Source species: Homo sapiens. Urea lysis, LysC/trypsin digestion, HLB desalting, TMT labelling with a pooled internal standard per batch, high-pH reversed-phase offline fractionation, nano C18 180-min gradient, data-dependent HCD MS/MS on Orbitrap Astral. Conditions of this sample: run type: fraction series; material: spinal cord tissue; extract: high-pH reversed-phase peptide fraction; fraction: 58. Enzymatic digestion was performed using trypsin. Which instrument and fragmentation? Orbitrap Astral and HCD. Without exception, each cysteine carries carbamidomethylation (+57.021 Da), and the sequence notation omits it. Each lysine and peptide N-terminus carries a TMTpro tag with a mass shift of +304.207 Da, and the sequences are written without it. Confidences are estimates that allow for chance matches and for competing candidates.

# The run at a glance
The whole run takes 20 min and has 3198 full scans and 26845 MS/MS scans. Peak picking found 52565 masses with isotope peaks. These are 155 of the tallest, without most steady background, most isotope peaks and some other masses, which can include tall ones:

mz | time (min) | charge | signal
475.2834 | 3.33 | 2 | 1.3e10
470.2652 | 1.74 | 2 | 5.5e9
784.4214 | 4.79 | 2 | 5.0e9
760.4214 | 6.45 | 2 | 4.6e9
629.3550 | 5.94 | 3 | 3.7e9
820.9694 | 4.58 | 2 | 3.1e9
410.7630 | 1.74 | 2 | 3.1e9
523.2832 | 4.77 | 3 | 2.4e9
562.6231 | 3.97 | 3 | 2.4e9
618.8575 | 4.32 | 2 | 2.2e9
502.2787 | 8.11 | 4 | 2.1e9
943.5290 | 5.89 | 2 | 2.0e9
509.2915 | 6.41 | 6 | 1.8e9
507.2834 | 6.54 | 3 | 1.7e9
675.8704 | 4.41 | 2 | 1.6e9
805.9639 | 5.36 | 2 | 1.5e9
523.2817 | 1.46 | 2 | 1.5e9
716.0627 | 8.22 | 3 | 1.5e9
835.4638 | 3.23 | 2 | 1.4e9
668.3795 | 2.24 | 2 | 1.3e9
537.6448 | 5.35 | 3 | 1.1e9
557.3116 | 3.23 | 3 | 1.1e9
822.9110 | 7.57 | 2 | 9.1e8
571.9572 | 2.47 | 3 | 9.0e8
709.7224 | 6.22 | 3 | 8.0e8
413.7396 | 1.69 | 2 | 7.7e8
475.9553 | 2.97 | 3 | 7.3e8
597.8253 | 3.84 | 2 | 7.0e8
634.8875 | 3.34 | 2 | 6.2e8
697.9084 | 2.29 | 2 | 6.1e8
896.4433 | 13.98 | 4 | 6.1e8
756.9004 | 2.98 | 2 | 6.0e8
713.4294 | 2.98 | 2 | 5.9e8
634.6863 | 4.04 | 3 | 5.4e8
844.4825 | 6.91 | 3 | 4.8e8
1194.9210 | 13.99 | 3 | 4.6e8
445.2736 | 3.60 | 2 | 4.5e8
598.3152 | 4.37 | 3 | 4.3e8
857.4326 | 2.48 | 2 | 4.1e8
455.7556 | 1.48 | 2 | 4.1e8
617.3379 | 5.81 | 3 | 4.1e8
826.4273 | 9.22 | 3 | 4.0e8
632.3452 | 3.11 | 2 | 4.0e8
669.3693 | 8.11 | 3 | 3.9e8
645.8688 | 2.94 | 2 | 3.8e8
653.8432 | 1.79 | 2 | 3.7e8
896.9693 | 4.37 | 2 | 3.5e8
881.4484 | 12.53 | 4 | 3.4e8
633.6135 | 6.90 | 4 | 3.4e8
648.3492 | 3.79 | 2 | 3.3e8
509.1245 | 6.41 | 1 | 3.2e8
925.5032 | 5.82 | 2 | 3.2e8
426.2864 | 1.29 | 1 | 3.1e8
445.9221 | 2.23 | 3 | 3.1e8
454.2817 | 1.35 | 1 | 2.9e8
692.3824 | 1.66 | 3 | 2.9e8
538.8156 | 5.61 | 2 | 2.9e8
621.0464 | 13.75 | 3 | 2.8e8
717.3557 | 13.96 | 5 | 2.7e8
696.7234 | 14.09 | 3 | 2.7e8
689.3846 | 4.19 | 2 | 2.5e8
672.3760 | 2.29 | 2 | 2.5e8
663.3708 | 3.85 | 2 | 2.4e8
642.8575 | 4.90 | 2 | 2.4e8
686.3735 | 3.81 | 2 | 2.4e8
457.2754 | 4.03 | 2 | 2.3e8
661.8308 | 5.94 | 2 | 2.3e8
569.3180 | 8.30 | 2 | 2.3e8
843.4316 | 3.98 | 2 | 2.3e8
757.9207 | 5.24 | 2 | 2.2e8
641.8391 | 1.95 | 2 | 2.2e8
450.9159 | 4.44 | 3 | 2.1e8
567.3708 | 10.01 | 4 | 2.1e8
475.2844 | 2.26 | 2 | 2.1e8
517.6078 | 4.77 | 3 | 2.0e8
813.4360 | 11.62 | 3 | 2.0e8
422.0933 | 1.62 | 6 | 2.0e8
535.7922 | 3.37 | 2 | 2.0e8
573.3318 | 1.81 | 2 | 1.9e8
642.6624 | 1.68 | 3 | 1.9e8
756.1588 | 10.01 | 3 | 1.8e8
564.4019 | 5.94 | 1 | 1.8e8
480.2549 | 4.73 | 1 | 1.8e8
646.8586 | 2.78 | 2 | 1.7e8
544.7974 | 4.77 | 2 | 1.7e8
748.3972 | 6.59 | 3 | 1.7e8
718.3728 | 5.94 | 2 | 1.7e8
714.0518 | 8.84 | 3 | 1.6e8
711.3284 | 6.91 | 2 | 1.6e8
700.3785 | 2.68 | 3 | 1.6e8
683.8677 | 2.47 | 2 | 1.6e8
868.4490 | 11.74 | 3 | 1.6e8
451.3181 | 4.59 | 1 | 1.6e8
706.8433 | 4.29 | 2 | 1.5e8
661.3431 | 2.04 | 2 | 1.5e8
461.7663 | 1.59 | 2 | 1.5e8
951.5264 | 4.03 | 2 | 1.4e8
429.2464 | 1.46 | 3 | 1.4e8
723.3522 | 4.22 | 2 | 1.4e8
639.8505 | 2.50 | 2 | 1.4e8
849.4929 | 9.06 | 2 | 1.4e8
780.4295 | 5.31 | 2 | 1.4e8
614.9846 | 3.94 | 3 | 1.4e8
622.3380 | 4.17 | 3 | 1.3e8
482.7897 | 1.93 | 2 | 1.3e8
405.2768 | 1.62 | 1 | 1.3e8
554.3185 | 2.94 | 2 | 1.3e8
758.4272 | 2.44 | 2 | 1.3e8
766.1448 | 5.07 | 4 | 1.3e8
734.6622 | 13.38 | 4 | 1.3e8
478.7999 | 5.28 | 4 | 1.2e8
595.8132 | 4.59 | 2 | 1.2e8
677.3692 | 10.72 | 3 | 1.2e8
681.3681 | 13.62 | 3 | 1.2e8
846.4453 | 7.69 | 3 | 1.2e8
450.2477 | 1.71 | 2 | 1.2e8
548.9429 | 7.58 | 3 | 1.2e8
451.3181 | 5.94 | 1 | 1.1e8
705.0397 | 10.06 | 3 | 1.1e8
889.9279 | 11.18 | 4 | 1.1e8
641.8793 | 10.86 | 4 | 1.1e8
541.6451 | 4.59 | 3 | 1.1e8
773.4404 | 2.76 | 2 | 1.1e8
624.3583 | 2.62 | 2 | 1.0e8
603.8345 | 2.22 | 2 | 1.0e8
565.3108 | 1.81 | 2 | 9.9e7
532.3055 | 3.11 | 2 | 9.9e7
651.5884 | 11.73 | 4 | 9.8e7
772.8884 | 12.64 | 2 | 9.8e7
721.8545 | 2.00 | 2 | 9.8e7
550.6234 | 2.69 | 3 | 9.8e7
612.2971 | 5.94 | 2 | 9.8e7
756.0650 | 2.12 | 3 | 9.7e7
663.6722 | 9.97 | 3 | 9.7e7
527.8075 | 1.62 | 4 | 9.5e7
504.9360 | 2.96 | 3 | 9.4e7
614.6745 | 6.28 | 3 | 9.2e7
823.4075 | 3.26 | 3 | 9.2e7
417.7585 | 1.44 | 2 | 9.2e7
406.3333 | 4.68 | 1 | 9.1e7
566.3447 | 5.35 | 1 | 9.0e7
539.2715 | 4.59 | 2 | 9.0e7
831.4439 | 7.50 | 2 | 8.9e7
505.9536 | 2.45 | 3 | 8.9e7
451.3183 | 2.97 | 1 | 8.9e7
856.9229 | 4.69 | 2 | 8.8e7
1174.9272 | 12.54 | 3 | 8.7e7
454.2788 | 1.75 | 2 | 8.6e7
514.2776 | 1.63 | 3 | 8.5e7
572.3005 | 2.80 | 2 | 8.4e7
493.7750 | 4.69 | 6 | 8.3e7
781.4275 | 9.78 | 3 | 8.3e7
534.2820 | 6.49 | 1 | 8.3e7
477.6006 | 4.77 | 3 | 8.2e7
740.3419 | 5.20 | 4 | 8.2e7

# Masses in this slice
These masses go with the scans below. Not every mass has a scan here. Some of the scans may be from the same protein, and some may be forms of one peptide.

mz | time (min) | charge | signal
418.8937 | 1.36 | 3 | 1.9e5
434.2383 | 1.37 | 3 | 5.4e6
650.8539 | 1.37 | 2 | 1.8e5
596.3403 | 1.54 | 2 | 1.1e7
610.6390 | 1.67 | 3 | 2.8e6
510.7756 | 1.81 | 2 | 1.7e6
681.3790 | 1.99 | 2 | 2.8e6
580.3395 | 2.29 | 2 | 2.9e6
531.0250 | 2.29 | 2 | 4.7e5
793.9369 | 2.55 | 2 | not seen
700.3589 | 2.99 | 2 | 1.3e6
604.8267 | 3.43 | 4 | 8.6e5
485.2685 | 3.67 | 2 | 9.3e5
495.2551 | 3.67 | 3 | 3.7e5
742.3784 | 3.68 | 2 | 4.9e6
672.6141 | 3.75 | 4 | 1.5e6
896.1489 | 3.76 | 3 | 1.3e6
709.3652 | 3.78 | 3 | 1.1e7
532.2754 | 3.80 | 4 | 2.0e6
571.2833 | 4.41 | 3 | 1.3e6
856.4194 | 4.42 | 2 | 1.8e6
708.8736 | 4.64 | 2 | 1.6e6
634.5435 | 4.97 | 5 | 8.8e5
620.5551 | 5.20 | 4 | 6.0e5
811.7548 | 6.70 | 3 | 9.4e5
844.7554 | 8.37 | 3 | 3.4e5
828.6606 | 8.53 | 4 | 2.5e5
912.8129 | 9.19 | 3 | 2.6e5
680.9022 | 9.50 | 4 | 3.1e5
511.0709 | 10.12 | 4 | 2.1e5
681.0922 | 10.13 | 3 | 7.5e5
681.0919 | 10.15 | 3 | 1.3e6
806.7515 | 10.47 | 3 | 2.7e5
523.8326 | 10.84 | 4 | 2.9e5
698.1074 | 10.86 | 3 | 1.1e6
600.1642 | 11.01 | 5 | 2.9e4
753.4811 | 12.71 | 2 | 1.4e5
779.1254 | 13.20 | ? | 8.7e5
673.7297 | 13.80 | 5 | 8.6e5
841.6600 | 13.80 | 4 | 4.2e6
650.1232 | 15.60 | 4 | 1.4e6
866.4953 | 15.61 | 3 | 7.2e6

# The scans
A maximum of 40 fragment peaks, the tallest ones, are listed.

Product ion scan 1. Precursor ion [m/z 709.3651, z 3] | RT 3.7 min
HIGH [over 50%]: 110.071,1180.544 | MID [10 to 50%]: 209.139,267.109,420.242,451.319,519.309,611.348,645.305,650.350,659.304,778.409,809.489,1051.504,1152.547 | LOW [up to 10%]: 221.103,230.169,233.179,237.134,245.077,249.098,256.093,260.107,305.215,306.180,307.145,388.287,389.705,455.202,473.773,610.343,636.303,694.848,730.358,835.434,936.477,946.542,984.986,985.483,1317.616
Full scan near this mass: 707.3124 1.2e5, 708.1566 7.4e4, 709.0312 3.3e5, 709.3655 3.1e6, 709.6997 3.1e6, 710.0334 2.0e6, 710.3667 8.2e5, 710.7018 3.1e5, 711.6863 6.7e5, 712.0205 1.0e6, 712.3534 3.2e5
Suggested sequence: DVMQGTDEHVVCK
Confidence: very high
Lower-ranked matches: none
Source protein: Immunoglobulin heavy constant mu (IGHM, P01871)
Assigned peaks:
* 110.071 = Imm-H
* 1180.544 = b8
* 611.348 = y2
* 659.304 = b9++
* 1051.504 = b7
* 809.489 = y4
* 519.309 = b2
* 650.350 = b3
* 451.319 = y1
* 778.409 = b4
* 420.242 = b1
* 267.109 = int. EH
* 1152.547 = a8
* 209.139 = int. HV-CO
* 305.215 = tag ion
* 936.477 = b6
* 249.098 = int. EH-H2O
* 1317.616 = b9
* 237.134 = int. HV
* 946.542 = y5
* 260.107 = int. MQ
* 473.773 = y5++
* 835.434 = b5
* 306.180 = y2++
* 245.077 = int. DE
* 730.358 = y10-NH3++

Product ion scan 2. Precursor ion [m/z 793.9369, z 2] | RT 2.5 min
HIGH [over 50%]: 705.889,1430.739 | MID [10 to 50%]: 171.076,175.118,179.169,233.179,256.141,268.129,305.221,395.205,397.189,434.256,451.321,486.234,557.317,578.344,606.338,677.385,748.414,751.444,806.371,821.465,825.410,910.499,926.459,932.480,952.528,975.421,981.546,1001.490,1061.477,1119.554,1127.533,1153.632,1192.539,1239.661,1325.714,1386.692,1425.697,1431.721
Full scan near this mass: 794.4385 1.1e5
Suggested sequence: ETAAACVEK
Confidence: very high
Lower-ranked matches: none
Source protein: Translin (TSN, Q15631)
Assigned peaks:
* 748.414 = b5
* 981.546 = y6
* 451.321 = y1
* 434.256 = b1
* 677.385 = b4
* 606.338 = b3
* 910.499 = y5
* 578.344 = a3
* 821.465 = y4-H2O
* 1153.632 = y8

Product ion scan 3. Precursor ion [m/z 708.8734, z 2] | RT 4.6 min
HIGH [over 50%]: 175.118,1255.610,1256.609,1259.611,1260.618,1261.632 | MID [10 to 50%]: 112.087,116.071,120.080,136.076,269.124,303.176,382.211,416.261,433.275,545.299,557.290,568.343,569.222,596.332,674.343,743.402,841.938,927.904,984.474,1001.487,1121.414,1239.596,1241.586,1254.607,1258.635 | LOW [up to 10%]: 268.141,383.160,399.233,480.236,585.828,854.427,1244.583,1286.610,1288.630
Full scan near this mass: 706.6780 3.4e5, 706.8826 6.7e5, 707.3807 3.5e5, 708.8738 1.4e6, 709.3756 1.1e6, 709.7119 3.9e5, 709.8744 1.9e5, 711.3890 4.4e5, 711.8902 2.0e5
Suggested sequence: QYFEEIQR
Confidence: very high
Lower-ranked matches: none
Source protein: Nuclear receptor coactivator 5 (NCOA5, Q9HCD5)
Assigned peaks:
* 175.118 = y1
* 416.261 = y3
* 596.332 = b2
* 984.474 = y7
* 433.275 = b1
* 545.299 = y4
* 1001.487 = b5
* 120.080 = Imm-F
* 303.176 = y2
* 743.402 = b3
* 136.076 = Imm-Y
* 112.087 = Imm-R-NH3
* 569.222 = int. YFEE
* 568.343 = a2
* 674.343 = y5
* 854.427 = b4-H2O
* 399.233 = y3-NH3

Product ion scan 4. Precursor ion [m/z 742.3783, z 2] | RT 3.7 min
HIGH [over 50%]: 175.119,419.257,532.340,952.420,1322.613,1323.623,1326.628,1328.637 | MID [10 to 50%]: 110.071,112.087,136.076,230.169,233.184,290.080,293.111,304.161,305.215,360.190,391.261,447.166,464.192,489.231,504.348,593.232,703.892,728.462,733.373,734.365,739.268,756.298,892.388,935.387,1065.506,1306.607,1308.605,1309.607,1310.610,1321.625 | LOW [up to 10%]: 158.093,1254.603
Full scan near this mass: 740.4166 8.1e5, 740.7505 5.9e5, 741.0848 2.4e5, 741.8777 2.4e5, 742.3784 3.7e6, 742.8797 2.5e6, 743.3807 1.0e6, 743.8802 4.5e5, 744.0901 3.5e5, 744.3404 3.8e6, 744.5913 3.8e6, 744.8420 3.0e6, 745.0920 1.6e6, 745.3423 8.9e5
Suggested sequence: NIPVYECER
Confidence: very high
Lower-ranked matches: none
Source protein: Interferon-inducible double-stranded RNA-dependent protein kinase activator A (PRKRA, O75569)
Assigned peaks:
* 952.420 = y7
* 419.257 = b1
* 532.340 = b2
* 175.119 = y1
* 504.348 = a2
* 464.192 = y3
* 447.166 = y3-NH3
* 728.462 = b4
* 1065.506 = y8
* 935.387 = y7-NH3
* 756.298 = y5
* 593.232 = y4
* 136.076 = Imm-Y
* 360.190 = int. PVY
* 391.261 = a1
* 305.215 = tag ion
* 739.268 = y5-NH3
* 304.161 = y2
* 112.087 = Imm-R-NH3
* 733.373 = precursor-H2O++
* 489.231 = int. PVYE
* 293.111 = int. YE
* 290.080 = int. EC
* 158.093 = y1-NH3

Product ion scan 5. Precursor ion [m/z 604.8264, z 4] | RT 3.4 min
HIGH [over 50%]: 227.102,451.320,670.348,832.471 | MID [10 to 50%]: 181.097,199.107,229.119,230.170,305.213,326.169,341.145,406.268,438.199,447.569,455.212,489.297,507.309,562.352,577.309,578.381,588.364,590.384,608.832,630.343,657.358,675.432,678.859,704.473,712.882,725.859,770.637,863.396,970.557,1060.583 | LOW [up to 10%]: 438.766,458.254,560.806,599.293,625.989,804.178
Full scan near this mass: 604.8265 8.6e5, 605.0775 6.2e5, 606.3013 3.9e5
Suggested sequence: TTVPEVEPPQDSHSR[Deamidated]K
Confidence: very low
Lower-ranked matches: TTVPEVEPPQ[Deamidated]DSHSRK (very low)
Source protein: Peripherin (PRPH, P41219), if the peptide is right
Assigned peaks for the first candidate:
* 227.102 = int. PE
* 451.320 = y1
* 670.348 = y9-NH3++
* 832.471 = b5
* 199.107 = int. PE-CO
* 507.309 = b2
* 489.297 = b2-H2O
* 678.859 = y9++
* 588.364 = b3-H2O
* 630.343 = y8++
* 326.169 = int. VPE
* 406.268 = b1
* 341.145 = int. PQD
* 438.199 = int. PPQD
* 455.212 = int. PEVE
* 229.119 = int. EV
* 578.381 = a3
* 305.213 = tag ion
* 1060.583 = b7

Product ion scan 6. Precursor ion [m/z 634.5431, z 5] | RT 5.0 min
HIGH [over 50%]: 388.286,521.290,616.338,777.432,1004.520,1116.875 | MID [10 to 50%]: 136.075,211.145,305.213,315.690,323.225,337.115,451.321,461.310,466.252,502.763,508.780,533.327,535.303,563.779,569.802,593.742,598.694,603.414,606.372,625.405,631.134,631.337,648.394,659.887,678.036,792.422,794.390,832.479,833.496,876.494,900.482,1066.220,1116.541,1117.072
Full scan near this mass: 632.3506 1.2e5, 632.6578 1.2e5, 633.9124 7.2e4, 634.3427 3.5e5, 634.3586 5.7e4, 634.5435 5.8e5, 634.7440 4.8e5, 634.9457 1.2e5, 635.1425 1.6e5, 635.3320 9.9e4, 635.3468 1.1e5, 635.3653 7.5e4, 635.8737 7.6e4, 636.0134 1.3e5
Suggested sequence: ETLEVENQQEGGLKPLAQEHGPR with an M+1 precursor
Confidence: high
Lower-ranked matches: none
Source protein: NAC-alpha domain-containing protein 1 (NACAD, O15069)
Assigned peaks:
* 1004.520 = y9
* 777.432 = b4
* 535.303 = b2
* 832.479 = y13++
* 305.213 = tag ion
* 502.763 = y9++
* 466.252 = y4
* 648.394 = b3
* 876.494 = b5
* 794.390 = y7
* 603.414 = int. GLK

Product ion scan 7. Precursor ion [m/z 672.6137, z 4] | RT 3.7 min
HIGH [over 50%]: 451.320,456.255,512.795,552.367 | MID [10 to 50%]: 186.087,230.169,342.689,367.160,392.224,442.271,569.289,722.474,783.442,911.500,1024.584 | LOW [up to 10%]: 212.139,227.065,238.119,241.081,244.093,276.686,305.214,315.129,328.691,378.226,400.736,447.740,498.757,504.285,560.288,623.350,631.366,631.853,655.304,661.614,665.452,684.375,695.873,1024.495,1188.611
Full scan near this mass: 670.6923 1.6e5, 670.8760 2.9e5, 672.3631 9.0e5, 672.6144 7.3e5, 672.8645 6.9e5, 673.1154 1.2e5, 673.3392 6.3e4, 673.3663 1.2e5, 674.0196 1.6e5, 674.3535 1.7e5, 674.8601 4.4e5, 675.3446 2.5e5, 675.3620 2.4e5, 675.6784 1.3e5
Suggested sequence: HQNVQLPREGQ[Deamidated]EDQGLTK with an M+1 precursor
Confidence: low
Lower-ranked matches: HQNVQLPREGQEDQ[Deamidated]GLTK with an M+1 precursor (low)
Source protein: Polypyrimidine tract-binding protein 1 (PTBP1, P26599)
Assigned peaks for the first candidate:
* 552.367 = y2
* 456.255 = b5++
* 512.795 = b6++
* 451.320 = y1
* 342.689 = b3++
* 392.224 = b4++
* 911.500 = b5
* 1024.584 = b6
* 722.474 = y4
* 442.271 = b1
* 783.442 = b4
* 186.087 = int. QG
* 447.740 = b5-NH3++
* 504.285 = b6-NH3++
* 684.375 = b3
* 276.686 = y2++
* 305.214 = tag ion
* 244.093 = int. DQ
* 665.452 = y3

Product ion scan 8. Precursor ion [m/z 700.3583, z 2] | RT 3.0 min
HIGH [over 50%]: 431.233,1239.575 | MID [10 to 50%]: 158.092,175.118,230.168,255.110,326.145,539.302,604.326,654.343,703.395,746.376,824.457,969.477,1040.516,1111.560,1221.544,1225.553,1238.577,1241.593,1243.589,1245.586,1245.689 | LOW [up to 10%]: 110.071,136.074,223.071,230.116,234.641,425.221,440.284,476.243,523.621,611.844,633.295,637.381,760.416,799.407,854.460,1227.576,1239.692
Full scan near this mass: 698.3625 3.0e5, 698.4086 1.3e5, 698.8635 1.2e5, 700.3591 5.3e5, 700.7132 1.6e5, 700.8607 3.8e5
Suggested sequence: YADLSDAANR
Confidence: very high
Lower-ranked matches: none
Source protein: Peripherin (PRPH, P41219)
Assigned peaks:
* 431.233 = y4
* 746.376 = y7
* 175.118 = y1
* 969.477 = b6
* 158.092 = y1-NH3
* 654.343 = b3
* 1040.516 = b7
* 1111.560 = b8
* 440.284 = a1
* 136.074 = Imm-Y
* 854.460 = b5
* 633.295 = y6

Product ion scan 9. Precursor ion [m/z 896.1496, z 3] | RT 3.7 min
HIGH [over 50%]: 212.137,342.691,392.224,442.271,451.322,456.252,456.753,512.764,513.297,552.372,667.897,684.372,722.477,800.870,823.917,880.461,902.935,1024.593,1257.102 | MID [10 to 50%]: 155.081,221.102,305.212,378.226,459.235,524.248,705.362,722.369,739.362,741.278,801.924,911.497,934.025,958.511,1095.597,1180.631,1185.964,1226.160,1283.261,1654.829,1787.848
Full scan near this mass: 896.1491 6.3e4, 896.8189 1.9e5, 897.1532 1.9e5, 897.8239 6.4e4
Suggested sequence: HQNVQLPREGQEDQ[Deamidated]GLTK
Confidence: low
Lower-ranked matches: HQNVQLPREGQ[Deamidated]EDQGLTK (very low)
Source protein: Polypyrimidine tract-binding protein 1 (PTBP1, P26599), if the peptide is right
Assigned peaks for the first candidate:
* 392.224 = b4++
* 684.372 = b3
* 451.322 = y1
* 722.477 = y4
* 342.691 = b3++
* 442.271 = b1
* 456.252 = b5++
* 552.372 = y2
* 1024.593 = b6
* 1095.597 = y7
* 911.497 = b5
* 705.362 = y10++

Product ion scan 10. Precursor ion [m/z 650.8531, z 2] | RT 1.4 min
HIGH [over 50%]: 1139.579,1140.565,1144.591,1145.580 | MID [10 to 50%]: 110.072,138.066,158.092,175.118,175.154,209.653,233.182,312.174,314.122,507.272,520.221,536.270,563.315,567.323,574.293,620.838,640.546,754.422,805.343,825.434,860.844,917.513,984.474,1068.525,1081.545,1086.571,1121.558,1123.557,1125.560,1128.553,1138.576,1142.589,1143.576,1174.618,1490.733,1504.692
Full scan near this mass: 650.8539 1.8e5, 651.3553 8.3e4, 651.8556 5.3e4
Suggested sequence: GNSAGGLQHR
Confidence: high
Lower-ranked matches: none
Source protein: Receptor-type tyrosine-protein phosphatase delta (PTPRD, P23468)
Assigned peaks:
* 175.118 = y1
* 158.092 = y1-NH3
* 312.174 = y2
* 563.315 = b3
* 110.072 = Imm-H
* 825.434 = y8

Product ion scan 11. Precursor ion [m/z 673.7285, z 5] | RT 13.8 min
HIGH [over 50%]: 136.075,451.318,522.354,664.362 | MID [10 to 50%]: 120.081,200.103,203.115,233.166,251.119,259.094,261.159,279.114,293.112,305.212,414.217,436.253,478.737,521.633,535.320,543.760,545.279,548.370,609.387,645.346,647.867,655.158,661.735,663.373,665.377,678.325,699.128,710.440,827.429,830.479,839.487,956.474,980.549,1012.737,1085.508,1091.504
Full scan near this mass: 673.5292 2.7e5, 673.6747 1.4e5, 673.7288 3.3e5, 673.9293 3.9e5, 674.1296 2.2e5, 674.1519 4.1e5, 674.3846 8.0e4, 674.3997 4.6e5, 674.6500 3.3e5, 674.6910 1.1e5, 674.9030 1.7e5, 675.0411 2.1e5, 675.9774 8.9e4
Suggested sequence: MVEYEEAQAYADDNSLLFMETSAK with an M+1 precursor
Confidence: high
Lower-ranked matches: none
Source protein: Ras-related protein Rab-5B (RAB5B, P61020)
Assigned peaks:
* 136.075 = Imm-Y
* 664.362 = b3
* 451.318 = y1
* 522.354 = y2
* 827.429 = b4
* 120.081 = Imm-F
* 710.440 = y4
* 535.320 = b2
* 436.253 = b1
* 1085.508 = b6
* 609.387 = y3
* 839.487 = y5
* 259.094 = int. EE
* 261.159 = int. LF
* 956.474 = b5
* 293.112 = int. EY
* 305.212 = tag ion
* 200.103 = int. AQ
* 233.166 = int. LF-CO
* 279.114 = int. FM
* 251.119 = int. FM-CO
* 663.373 = y9-H2O++

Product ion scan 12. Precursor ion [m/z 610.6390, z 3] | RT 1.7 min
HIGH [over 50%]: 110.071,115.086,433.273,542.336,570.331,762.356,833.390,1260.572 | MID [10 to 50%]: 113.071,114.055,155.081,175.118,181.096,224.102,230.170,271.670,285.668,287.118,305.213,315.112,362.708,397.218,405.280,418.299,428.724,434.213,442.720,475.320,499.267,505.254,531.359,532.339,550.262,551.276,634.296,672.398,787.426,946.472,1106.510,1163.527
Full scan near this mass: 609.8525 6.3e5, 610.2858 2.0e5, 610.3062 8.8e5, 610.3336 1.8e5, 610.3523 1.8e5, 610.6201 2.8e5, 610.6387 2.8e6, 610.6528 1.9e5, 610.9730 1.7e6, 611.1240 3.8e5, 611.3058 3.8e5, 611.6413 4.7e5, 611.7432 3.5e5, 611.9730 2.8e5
Suggested sequence: QHPGCLAQEACVR
Confidence: very high
Lower-ranked matches: none
Source protein: Peroxisomal bifunctional enzyme (EHHADH, Q08426)
Assigned peaks:
* 433.273 = b1
* 570.331 = b2
* 833.390 = y7
* 110.071 = Imm-H
* 762.356 = y6
* 542.336 = a2
* 1260.572 = y11
* 1163.527 = y10
* 315.112 = int. PGC
* 505.254 = y4
* 175.118 = y1
* 442.720 = b5++
* 946.472 = y8
* 634.296 = y5
* 1106.510 = y9
* 362.708 = b4++
* 499.267 = b6++
* 305.213 = tag ion
* 155.081 = int. PG
* 285.668 = b2++
* 434.213 = y3
* 405.280 = a1

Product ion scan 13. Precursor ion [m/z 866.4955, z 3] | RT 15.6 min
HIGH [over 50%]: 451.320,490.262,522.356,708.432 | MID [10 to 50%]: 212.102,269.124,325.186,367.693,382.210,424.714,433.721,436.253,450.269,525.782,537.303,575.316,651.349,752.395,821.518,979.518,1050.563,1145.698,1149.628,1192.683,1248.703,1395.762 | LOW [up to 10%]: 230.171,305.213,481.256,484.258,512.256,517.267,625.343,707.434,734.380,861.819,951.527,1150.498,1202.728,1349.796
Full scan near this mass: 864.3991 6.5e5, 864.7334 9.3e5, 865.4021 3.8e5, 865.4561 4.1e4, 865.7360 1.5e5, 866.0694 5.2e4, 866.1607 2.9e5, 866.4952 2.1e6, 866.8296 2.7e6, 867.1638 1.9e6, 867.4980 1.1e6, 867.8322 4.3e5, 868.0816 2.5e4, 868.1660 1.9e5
Suggested sequence: MTNTNLAVVFGPNLLWAK
Confidence: very high
Lower-ranked matches: none
Source protein: Rho GTPase-activating protein 1 (ARHGAP1, Q07960)
Assigned peaks:
* 522.356 = y2
* 451.320 = y1
* 708.432 = y3
* 1050.563 = b7
* 212.102 = int. PN
* 1149.628 = b8
* 979.518 = b6
* 325.186 = int. PNL
* 821.518 = y4
* 436.253 = b1
* 651.349 = b3
* 752.395 = b4
* 1248.703 = b9
* 269.124 = int. GPN
* 537.303 = b2
* 1145.698 = y7
* 382.210 = int. GPNL
* 1395.762 = b10
* 1202.728 = y8
* 305.213 = tag ion
* 1349.796 = y9
* 734.380 = b4-H2O
* 951.527 = a6

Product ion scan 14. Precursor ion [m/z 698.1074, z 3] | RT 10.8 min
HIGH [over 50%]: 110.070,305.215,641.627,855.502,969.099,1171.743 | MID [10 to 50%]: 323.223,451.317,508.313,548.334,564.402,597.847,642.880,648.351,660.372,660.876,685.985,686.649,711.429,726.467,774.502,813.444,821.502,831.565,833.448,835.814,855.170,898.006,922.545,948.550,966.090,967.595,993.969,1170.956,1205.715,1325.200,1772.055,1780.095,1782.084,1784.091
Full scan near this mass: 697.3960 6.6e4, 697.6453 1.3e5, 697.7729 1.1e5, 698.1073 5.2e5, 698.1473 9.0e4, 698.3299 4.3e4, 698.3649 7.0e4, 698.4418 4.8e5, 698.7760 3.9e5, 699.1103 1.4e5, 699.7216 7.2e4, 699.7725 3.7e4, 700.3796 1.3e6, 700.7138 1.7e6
Suggested sequence: GSVLLFPSRPGLLK
Confidence: high
Lower-ranked matches: none
Source protein: tRNA (34-2'-O)-methyltransferase regulator WDR6 (WDR6, Q9NNW5)
Assigned peaks:
* 1171.743 = y8
* 305.215 = tag ion
* 831.565 = y5
* 774.502 = b5
* 451.317 = y1
* 564.402 = y2
* 548.334 = b3
* 821.502 = b13++

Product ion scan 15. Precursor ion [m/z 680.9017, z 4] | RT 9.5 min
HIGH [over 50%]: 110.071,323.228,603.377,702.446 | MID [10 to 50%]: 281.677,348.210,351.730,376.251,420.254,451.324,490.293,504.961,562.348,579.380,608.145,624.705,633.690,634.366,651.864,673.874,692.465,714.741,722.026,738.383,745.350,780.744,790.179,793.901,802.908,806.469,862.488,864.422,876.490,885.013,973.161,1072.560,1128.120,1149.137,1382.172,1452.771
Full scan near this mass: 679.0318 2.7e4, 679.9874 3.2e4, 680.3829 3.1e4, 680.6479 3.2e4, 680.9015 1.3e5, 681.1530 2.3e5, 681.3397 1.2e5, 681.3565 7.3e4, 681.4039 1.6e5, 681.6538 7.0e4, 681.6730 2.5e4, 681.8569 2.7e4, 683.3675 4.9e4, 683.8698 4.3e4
Suggested sequence: ANIVHGLSVLEICLIIAM[Oxidation]K with an M+2 precursor
Confidence: moderate
Lower-ranked matches: none
Source protein: Origin recognition complex subunit 4 (ORC4, O43929), if the peptide is right
Assigned peaks:
* 110.071 = Imm-H
* 603.377 = b3
* 702.446 = b4
* 420.254 = b5++
* 490.293 = b2
* 376.251 = b1

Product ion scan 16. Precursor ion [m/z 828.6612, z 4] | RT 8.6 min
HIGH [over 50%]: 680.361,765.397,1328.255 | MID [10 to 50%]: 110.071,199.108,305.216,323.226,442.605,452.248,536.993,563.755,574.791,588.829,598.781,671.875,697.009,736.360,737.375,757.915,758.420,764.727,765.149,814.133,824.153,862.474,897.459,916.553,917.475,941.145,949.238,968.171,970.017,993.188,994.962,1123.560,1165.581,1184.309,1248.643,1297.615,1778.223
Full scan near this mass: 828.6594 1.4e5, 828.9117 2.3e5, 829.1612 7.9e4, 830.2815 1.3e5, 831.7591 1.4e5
Suggested sequence: M[Oxidation]EVGPTMVGDEQSDPELMQHLGASK with an M+1 precursor
Confidence: high
Lower-ranked matches: none
Source protein: GTP cyclohydrolase 1 feedback regulatory protein (GCHFR, P30047)
Assigned peaks:
* 680.361 = b3
* 916.553 = y6
* 758.420 = y11++ iso1
* 1165.581 = b8
* 757.915 = y11++
* 824.153 = precursor-NH3++++
* 697.009 = y16+++
* 737.375 = b4
* 305.216 = tag ion
* 110.071 = Imm-H
* 917.475 = b6-H2O
* 452.248 = b1

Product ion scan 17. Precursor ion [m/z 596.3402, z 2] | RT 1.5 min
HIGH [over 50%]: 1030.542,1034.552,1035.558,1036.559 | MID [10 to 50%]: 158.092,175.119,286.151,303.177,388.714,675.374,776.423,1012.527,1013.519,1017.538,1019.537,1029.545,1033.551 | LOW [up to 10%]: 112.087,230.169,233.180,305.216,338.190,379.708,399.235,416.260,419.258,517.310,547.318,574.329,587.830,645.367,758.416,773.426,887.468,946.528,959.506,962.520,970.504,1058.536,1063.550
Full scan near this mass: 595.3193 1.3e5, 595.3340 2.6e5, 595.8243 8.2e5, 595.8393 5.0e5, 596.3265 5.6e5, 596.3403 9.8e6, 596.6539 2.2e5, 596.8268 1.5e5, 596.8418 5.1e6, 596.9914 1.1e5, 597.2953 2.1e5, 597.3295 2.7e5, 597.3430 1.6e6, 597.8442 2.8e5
Suggested sequence: NQQTIGAR
Confidence: very high
Lower-ranked matches: none
Source protein: eIF5-mimic protein 2 (BZW1, Q7L1Q6)
Assigned peaks:
* 175.119 = y1
* 776.423 = b4
* 675.374 = b3
* 286.151 = y3-NH3
* 303.177 = y3
* 158.092 = y1-NH3
* 419.258 = b1
* 773.426 = y7
* 112.087 = Imm-R-NH3
* 547.318 = b2
* 416.260 = y4
* 758.416 = b4-H2O
* 587.830 = precursor-NH3++
* 517.310 = y5
* 946.528 = b6
* 399.235 = y4-NH3
* 305.216 = tag ion
* 645.367 = y6

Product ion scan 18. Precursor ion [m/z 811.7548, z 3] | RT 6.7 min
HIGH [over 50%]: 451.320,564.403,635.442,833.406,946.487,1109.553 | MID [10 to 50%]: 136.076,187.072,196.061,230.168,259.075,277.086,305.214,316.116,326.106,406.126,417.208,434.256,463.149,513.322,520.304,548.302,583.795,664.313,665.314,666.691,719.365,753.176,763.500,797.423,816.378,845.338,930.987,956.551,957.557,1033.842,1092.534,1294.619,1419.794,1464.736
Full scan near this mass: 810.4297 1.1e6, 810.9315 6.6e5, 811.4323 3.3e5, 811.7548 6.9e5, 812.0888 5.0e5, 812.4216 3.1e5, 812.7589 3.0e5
Suggested sequence: EGGGNNLYGEEM[Oxidation]VQALK
Confidence: very high
Lower-ranked matches: none
Source protein: Glutathione synthetase (GSS, P48637)
Assigned peaks:
* 451.320 = y1
* 946.487 = b7
* 833.406 = b6
* 564.403 = y2
* 635.442 = y3
* 1109.553 = b8
* 434.256 = b1
* 763.500 = y4
* 136.076 = Imm-Y
* 277.086 = int. EM[Oxidation]
* 719.365 = b5
* 316.116 = int. GEE
* 259.075 = int. EM[Oxidation]-H2O
* 520.304 = a3
* 187.072 = int. GE
* 463.149 = int. GEEM[Oxidation]
* 816.378 = b6-NH3
* 548.302 = b3
* 305.214 = tag ion
* 406.126 = int. EEM[Oxidation]
* 1092.534 = b8-NH3

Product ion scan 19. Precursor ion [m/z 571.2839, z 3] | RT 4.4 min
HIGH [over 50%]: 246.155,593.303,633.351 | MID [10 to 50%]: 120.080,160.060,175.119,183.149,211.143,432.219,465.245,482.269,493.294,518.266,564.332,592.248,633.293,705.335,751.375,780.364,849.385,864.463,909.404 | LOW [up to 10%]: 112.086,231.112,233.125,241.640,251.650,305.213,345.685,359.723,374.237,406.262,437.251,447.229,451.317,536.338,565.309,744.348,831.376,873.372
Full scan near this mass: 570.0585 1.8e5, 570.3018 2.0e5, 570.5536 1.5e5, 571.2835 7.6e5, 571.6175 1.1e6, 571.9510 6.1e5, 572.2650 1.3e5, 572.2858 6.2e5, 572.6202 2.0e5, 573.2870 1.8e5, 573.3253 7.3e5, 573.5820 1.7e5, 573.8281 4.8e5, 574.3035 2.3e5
Suggested sequence: CQPIEFDATGNR
Confidence: very high
Lower-ranked matches: none
Source protein: Integrin alpha-V (ITGAV, P06756)
Assigned peaks:
* 593.303 = b2
* 909.404 = y8
* 518.266 = y5
* 465.245 = b1
* 780.364 = y7
* 120.080 = Imm-F
* 175.119 = y1
* 633.293 = y6
* 447.229 = y4
* 305.213 = tag ion
* 565.309 = a2
* 437.251 = a1
* 112.086 = Imm-R-NH3

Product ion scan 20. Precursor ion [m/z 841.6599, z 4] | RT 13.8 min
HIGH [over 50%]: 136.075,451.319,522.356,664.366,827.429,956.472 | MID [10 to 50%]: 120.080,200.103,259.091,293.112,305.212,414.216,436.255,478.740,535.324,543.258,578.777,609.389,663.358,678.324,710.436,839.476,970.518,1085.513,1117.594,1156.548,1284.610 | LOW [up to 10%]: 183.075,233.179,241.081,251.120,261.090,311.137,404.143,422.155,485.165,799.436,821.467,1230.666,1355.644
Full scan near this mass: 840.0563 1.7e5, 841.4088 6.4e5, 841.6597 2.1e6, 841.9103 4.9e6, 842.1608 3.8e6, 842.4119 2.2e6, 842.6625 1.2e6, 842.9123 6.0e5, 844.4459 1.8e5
Suggested sequence: MVEYEEAQAYADDNSLLFMETSAK
Confidence: very high
Lower-ranked matches: none
Source protein: Ras-related protein Rab-5B (RAB5B, P61020)
Assigned peaks:
* 664.366 = b3
* 827.429 = b4
* 451.319 = y1
* 136.075 = Imm-Y
* 522.356 = y2
* 956.472 = b5
* 609.389 = y3
* 710.436 = y4
* 120.080 = Imm-F
* 535.324 = b2
* 1085.513 = b6
* 1156.548 = b7
* 839.476 = y5
* 200.103 = int. AQ
* 436.255 = b1
* 259.091 = int. EE
* 293.112 = int. EY
* 970.518 = y6
* 1284.610 = b8
* 1117.594 = y7
* 305.212 = tag ion
* 422.155 = int. EYE
* 821.467 = y5-H2O
* 1355.644 = b9
* 241.081 = int. EE-H2O
* 1230.666 = y8
* 799.436 = a4
* 261.090 = int. ME
* 404.143 = int. EYE-H2O

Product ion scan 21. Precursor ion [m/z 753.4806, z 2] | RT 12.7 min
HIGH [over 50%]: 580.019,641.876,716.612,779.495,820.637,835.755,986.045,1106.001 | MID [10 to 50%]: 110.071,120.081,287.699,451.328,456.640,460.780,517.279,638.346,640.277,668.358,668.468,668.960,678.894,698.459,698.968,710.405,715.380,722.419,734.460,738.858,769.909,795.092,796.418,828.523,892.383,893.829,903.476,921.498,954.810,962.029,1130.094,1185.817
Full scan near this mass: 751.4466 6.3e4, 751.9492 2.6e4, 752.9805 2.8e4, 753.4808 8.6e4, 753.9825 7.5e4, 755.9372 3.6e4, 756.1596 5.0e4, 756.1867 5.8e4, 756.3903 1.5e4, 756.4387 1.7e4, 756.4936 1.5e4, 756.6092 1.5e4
Suggested sequence: LFITIYK
Confidence: high
Lower-ranked matches: none
Source protein: Zinc finger FYVE domain-containing protein 16 (ZFYVE16, Q7Z3T8)
Assigned peaks:
* 779.495 = b4
* 451.328 = y1
* 120.081 = Imm-F
* 828.523 = y4

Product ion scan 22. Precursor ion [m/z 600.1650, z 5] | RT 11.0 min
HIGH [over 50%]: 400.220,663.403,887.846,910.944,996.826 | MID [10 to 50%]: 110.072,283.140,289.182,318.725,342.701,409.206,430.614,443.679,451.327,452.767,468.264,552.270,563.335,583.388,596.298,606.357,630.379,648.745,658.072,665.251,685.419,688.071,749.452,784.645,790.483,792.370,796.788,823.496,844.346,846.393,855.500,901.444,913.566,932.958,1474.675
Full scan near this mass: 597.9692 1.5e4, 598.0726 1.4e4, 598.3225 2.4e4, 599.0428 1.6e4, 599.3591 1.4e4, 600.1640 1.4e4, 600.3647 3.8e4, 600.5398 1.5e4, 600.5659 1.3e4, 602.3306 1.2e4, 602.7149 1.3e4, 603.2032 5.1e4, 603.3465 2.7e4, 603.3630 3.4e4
Suggested sequence: unidentified

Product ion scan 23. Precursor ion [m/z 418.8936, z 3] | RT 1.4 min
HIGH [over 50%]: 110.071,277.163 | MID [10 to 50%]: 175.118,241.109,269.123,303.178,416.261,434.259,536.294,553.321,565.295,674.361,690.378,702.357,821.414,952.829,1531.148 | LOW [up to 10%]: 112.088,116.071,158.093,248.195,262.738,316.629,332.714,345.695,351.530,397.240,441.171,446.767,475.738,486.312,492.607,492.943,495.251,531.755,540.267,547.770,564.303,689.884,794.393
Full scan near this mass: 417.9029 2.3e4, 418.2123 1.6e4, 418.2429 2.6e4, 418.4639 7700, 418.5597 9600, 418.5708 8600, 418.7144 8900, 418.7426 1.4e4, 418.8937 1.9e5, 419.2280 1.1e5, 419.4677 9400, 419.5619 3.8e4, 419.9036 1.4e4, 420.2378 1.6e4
Suggested sequence: EMHHLQR
Confidence: high
Lower-ranked matches: none
Source protein: Krev interaction trapped protein 1 (KRIT1, O00522)
Assigned peaks:
* 110.071 = Imm-H
* 277.163 = y4++
* 416.261 = y3
* 553.321 = y4
* 565.295 = b2
* 434.259 = b1
* 702.357 = b3
* 175.118 = y1
* 690.378 = y5
* 536.294 = y4-NH3
* 674.361 = a3
* 303.178 = y2
* 821.414 = y6
* 345.695 = y5++
* 158.093 = y1-NH3
* 112.088 = Imm-R-NH3

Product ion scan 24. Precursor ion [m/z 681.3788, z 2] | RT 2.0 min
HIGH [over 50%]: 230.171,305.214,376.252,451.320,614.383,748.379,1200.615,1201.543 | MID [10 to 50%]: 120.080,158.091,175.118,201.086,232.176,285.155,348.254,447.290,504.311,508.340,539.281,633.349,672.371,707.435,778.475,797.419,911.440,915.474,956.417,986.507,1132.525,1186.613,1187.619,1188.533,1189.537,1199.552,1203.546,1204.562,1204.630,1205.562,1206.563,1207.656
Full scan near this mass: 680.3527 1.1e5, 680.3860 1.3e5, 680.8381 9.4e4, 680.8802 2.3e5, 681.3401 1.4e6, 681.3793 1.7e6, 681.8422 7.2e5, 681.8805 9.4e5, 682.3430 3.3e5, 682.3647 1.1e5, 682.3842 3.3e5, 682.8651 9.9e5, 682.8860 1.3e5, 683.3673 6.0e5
Suggested sequence: AAGEDYK
Confidence: very high
Lower-ranked matches: none
Source protein: Tryptophan--tRNA ligase, cytoplasmic (WARS1, P23381)
Assigned peaks:
* 614.383 = y2
* 376.252 = b1
* 305.214 = tag ion
* 451.320 = y1
* 748.379 = b5
* 986.507 = y6
* 447.290 = b2
* 633.349 = b4
* 911.440 = b6
* 672.371 = precursor-H2O++
* 915.474 = y5
* 504.311 = b3
* 348.254 = a1

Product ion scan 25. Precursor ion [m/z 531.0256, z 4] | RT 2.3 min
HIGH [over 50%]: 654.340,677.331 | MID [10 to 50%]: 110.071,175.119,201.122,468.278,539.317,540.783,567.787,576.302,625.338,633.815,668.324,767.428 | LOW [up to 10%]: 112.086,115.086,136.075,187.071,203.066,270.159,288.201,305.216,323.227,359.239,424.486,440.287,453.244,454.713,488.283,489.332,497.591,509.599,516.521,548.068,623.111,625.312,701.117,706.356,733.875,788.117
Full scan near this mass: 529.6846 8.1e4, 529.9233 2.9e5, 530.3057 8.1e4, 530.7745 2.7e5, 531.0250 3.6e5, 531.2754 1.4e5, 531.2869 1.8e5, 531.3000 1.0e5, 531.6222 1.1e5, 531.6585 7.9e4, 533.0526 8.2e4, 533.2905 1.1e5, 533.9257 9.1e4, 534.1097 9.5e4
Suggested sequence: YADLSDAANRNHEALR with an M+1 precursor
Confidence: very high
Lower-ranked matches: none
Source protein: Peripherin (PRPH, P41219)
Assigned peaks:
* 654.340 = b3
* 677.331 = y12++
* 576.302 = y10++
* 468.278 = b1
* 175.119 = y1
* 633.815 = y11++
* 539.317 = b2
* 567.787 = y10-NH3++
* 201.122 = int. LS
* 540.783 = y9++
* 625.338 = y5
* 110.071 = Imm-H
* 767.428 = b4
* 668.324 = y12-H2O++
* 733.875 = y13++
* 288.201 = y2
* 359.239 = y3
* 440.287 = a1
* 305.216 = tag ion
* 136.075 = Imm-Y
* 187.071 = int. AD
* 488.283 = y4
* 203.066 = int. SD
* 112.086 = Imm-R-NH3
* 625.312 = y11-NH3++

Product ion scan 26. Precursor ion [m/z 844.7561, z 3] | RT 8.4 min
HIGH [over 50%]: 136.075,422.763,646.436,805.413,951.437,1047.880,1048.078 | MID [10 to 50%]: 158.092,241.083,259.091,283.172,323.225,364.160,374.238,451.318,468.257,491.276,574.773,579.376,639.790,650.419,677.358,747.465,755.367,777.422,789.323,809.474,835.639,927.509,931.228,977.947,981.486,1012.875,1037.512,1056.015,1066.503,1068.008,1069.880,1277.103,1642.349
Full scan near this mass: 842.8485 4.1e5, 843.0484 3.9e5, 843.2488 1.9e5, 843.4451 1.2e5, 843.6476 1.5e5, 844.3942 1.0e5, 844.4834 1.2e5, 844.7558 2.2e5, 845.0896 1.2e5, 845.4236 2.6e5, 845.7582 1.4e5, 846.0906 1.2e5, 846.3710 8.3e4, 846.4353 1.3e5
Suggested sequence: DAWQMTEEEYTPPAGAK
Confidence: very high
Lower-ranked matches: none
Source protein: Proteasome adapter and scaffold protein ECM29 (ECPAS, Q5VYK3)
Assigned peaks:
* 422.763 = y6++
* 136.075 = Imm-Y
* 805.413 = b4
* 451.318 = y1
* 677.358 = b3
* 374.238 = y5++
* 650.419 = y4
* 579.376 = y3
* 747.465 = y5
* 777.422 = a4
* 491.276 = b2

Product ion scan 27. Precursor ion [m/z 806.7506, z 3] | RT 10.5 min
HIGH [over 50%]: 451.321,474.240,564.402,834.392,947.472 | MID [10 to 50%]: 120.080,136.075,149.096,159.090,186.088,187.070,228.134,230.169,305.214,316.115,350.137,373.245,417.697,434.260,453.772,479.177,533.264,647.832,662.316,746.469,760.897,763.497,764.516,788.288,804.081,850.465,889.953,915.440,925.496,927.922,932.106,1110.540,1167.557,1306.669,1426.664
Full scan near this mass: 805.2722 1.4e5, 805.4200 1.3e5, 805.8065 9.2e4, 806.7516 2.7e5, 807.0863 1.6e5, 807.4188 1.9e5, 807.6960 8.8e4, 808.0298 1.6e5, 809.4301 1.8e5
Suggested sequence: EGGGN[Deamidated]NLYGEEMVQALK
Confidence: low
Lower-ranked matches: EGGGNN[Deamidated]LYGEEMVQALK (low)
Source protein: Glutathione synthetase (GSS, P48637)
Assigned peaks for the first candidate:
* 947.472 = b7
* 834.392 = b6
* 451.321 = y1
* 564.402 = y2
* 763.497 = y4
* 136.075 = Imm-Y
* 187.070 = int. GE
* 350.137 = int. YGE
* 1167.557 = b9
* 316.115 = int. GEE
* 479.177 = int. YGEE
* 228.134 = int. NL
* 305.214 = tag ion
* 746.469 = y4-NH3
* 1110.540 = b8
* 434.260 = b1

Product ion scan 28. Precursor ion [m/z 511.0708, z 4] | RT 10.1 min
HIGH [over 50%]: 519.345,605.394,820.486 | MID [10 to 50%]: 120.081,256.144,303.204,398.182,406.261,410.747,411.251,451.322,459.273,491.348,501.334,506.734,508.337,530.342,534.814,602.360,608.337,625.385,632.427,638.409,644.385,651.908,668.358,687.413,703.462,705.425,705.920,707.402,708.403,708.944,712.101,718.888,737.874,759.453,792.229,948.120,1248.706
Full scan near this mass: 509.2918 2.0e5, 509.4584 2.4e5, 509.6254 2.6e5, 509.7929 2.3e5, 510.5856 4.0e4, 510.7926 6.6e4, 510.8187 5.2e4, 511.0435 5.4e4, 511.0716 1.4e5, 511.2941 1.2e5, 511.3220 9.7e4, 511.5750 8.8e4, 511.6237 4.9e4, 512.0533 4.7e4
Suggested sequence: TILAVTRPFISSK
Confidence: high
Lower-ranked matches: TLLAVTRPFISSK (very low)
Source protein: Protein prune homolog 2 (PRUNE2, Q8WUY3) (or a close relative)
Assigned peaks for the first candidate:
* 519.345 = b2
* 451.322 = y1
* 406.261 = b1
* 120.081 = Imm-F
* 705.920 = y10++ iso1
* 632.427 = b3
* 625.385 = y3
* 705.425 = y10++
* 703.462 = b4
* 501.334 = b2-H2O
* 530.342 = b7++
* 491.348 = a2
* 708.944 = b10++

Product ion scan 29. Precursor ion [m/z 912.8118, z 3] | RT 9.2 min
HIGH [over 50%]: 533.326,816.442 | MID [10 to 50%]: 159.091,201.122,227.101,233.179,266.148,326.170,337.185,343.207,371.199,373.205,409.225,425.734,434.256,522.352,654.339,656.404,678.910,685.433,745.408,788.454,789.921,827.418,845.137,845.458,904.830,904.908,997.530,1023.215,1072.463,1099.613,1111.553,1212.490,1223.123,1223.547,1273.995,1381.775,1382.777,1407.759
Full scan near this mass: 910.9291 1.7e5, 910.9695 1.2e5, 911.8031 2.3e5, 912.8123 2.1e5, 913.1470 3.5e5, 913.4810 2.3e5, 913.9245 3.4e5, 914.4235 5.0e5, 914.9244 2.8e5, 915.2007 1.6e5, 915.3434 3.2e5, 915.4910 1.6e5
Suggested sequence: EVPDAPPAACPEVSQ[Deamidated]ARLLSPAR
Confidence: very low
Lower-ranked matches: EVPDAPPAACPEVSQAR[Deamidated]LLSPAR (very low)
Source protein: NAC-alpha domain-containing protein 1 (NACAD, O15069), if the peptide is right
Assigned peaks for the first candidate:
* 816.442 = b5
* 533.326 = b2
* 745.408 = b4
* 266.148 = int. APP
* 337.185 = int. APPA
* 326.170 = int. PEV
* 434.256 = b1
* 1099.613 = y10
* 1407.759 = y13-NH3
* 343.207 = y3
* 656.404 = y6

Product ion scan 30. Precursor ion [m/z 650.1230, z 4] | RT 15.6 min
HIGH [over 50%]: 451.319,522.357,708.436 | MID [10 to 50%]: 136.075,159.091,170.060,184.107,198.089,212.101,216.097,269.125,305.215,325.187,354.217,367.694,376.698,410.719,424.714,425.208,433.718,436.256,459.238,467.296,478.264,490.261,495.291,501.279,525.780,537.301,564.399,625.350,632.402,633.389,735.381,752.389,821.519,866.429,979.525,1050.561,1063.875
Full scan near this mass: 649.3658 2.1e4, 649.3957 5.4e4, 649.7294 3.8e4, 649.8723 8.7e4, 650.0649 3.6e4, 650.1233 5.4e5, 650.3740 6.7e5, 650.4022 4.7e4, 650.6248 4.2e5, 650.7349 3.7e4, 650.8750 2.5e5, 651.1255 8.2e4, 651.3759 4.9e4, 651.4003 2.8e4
The same neutral mass as scan 13, in a different charge state and at about the same time. Shared peaks include scan 13's b2, b4, b6, b7, y1, y2, y3 and y4.
Suggested sequence: MTNTNLAVVFGPNLLWAK
Confidence: very high
Lower-ranked matches: none
Source protein: Rho GTPase-activating protein 1 (ARHGAP1, Q07960)
Assigned peaks:
* 451.319 = y1
* 522.357 = y2
* 708.436 = y3
* 866.429 = b5
* 159.091 = Imm-W
* 821.519 = y4
* 1050.561 = b7
* 325.187 = int. PNL
* 979.525 = b6
* 212.101 = int. PN
* 436.256 = b1
* 305.215 = tag ion
* 537.301 = b2
* 269.125 = int. GPN
* 198.089 = int. TN-H2O
* 752.389 = b4
* 216.097 = int. TN
* 184.107 = int. PN-CO

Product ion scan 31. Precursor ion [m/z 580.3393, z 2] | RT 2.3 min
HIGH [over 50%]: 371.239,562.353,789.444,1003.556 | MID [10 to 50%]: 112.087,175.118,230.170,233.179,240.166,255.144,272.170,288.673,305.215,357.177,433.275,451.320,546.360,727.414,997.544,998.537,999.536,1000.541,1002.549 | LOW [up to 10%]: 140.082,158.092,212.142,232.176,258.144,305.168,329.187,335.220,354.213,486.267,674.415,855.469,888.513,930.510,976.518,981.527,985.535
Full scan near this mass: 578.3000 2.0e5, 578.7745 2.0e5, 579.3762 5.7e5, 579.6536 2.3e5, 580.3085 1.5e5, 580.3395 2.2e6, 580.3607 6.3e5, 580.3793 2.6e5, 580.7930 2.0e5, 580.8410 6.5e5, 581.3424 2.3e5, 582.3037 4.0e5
Suggested sequence: QLQDVPR
Confidence: very high
Lower-ranked matches: none
Source protein: Complement C4-A (C4A, P0C0L4) (or a close relative)
Assigned peaks:
* 371.239 = y3
* 789.444 = b4
* 433.275 = b1
* 175.118 = y1
* 272.170 = y2
* 255.144 = y2-NH3
* 305.215 = tag ion
* 357.177 = int. LQD
* 727.414 = y6
* 546.360 = b2
* 112.087 = Imm-R-NH3
* 674.415 = b3
* 354.213 = y3-NH3
* 888.513 = b5
* 486.267 = y4
* 158.092 = y1-NH3

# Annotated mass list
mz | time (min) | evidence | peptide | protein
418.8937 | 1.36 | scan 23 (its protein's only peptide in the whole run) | EMHHLQR | KRIT1 (rests on one peptide)
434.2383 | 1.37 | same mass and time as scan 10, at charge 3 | GNSAGGLQHR | PTPRD
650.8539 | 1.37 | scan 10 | GNSAGGLQHR | PTPRD
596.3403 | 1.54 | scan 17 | NQQTIGAR | BZW1
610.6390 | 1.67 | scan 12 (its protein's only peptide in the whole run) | QHPGCLAQEACVR | EHHADH (rests on one peptide)
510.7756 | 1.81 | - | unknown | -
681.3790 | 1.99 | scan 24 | AAGEDYK | WARS1
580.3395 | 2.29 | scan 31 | QLQDVPR | C4A (or a close relative)
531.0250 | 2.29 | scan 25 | YADLSDAANRNHEALR with an M+1 precursor | PRPH
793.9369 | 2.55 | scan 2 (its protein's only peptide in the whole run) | ETAAACVEK | TSN (rests on one peptide)
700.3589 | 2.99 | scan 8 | YADLSDAANR | PRPH
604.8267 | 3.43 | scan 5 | TTVPEVEPPQDSHSR[Deamidated]K (only a guess) | PRPH, if the peptide is right
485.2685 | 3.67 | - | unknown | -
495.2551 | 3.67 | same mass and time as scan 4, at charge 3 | NIPVYECER | PRKRA
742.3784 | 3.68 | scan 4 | NIPVYECER | PRKRA
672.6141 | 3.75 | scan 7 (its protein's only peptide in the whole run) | HQNVQLPREGQ[Deamidated]EDQGLTK with an M+1 precursor (uncertain) | PTBP1 (rests on one peptide)
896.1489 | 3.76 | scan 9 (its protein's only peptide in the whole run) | HQNVQLPREGQEDQ[Deamidated]GLTK (only a guess) | PTBP1, if the peptide is right (rests on one peptide)
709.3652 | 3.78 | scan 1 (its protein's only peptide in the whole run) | DVMQGTDEHVVCK | IGHM (rests on one peptide)
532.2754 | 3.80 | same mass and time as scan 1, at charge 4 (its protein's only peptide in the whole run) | DVMQGTDEHVVCK | IGHM (rests on one peptide)
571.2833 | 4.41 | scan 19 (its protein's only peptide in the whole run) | CQPIEFDATGNR | ITGAV (rests on one peptide)
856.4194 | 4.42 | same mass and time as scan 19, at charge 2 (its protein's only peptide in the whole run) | CQPIEFDATGNR | ITGAV (rests on one peptide)
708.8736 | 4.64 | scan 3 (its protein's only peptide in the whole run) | QYFEEIQR | NCOA5 (rests on one peptide)
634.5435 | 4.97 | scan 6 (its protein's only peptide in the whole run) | ETLEVENQQEGGLKPLAQEHGPR with an M+1 precursor | NACAD (rests on one peptide)
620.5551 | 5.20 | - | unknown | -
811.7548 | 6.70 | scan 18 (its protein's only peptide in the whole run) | EGGGNNLYGEEM[Oxidation]VQALK | GSS (rests on one peptide)
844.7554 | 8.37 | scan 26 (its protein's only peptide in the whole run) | DAWQMTEEEYTPPAGAK | ECPAS (rests on one peptide)
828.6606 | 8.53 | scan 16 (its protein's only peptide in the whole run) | M[Oxidation]EVGPTMVGDEQSDPELMQHLGASK with an M+1 precursor | GCHFR (rests on one peptide)
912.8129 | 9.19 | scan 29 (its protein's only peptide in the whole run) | EVPDAPPAACPEVSQ[Deamidated]ARLLSPAR (only a guess) | NACAD, if the peptide is right (rests on one peptide)
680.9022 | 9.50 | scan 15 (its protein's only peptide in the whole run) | ANIVHGLSVLEICLIIAM[Oxidation]K with an M+2 precursor (uncertain) | ORC4, if the peptide is right (rests on one peptide)
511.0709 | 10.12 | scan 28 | TILAVTRPFISSK | PRUNE2 (or a close relative)
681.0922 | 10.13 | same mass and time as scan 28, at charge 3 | TILAVTRPFISSK | PRUNE2 (or a close relative)
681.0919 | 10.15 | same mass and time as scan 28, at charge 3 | TILAVTRPFISSK | PRUNE2 (or a close relative)
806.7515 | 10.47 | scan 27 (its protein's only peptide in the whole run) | EGGGN[Deamidated]NLYGEEMVQALK (site uncertain) | GSS (rests on one peptide)
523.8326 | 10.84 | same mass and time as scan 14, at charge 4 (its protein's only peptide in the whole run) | GSVLLFPSRPGLLK | WDR6 (rests on one peptide)
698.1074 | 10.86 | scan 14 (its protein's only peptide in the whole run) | GSVLLFPSRPGLLK | WDR6 (rests on one peptide)
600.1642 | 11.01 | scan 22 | unknown | -
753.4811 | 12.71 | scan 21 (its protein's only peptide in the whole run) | LFITIYK | ZFYVE16 (rests on one peptide)
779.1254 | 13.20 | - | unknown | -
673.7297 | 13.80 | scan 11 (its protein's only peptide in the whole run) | MVEYEEAQAYADDNSLLFMETSAK with an M+1 precursor | RAB5B (rests on one peptide)
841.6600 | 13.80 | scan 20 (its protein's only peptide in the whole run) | MVEYEEAQAYADDNSLLFMETSAK | RAB5B (rests on one peptide)
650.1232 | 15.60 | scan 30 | MTNTNLAVVFGPNLLWAK | ARHGAP1
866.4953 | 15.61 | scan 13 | MTNTNLAVVFGPNLLWAK | ARHGAP1

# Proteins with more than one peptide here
- Scans 8 and 25: 2 peptides of Peripherin (PRPH, P41219). These scans cover residues 291-306 of its 470 residues. Scan 5 may belong here too.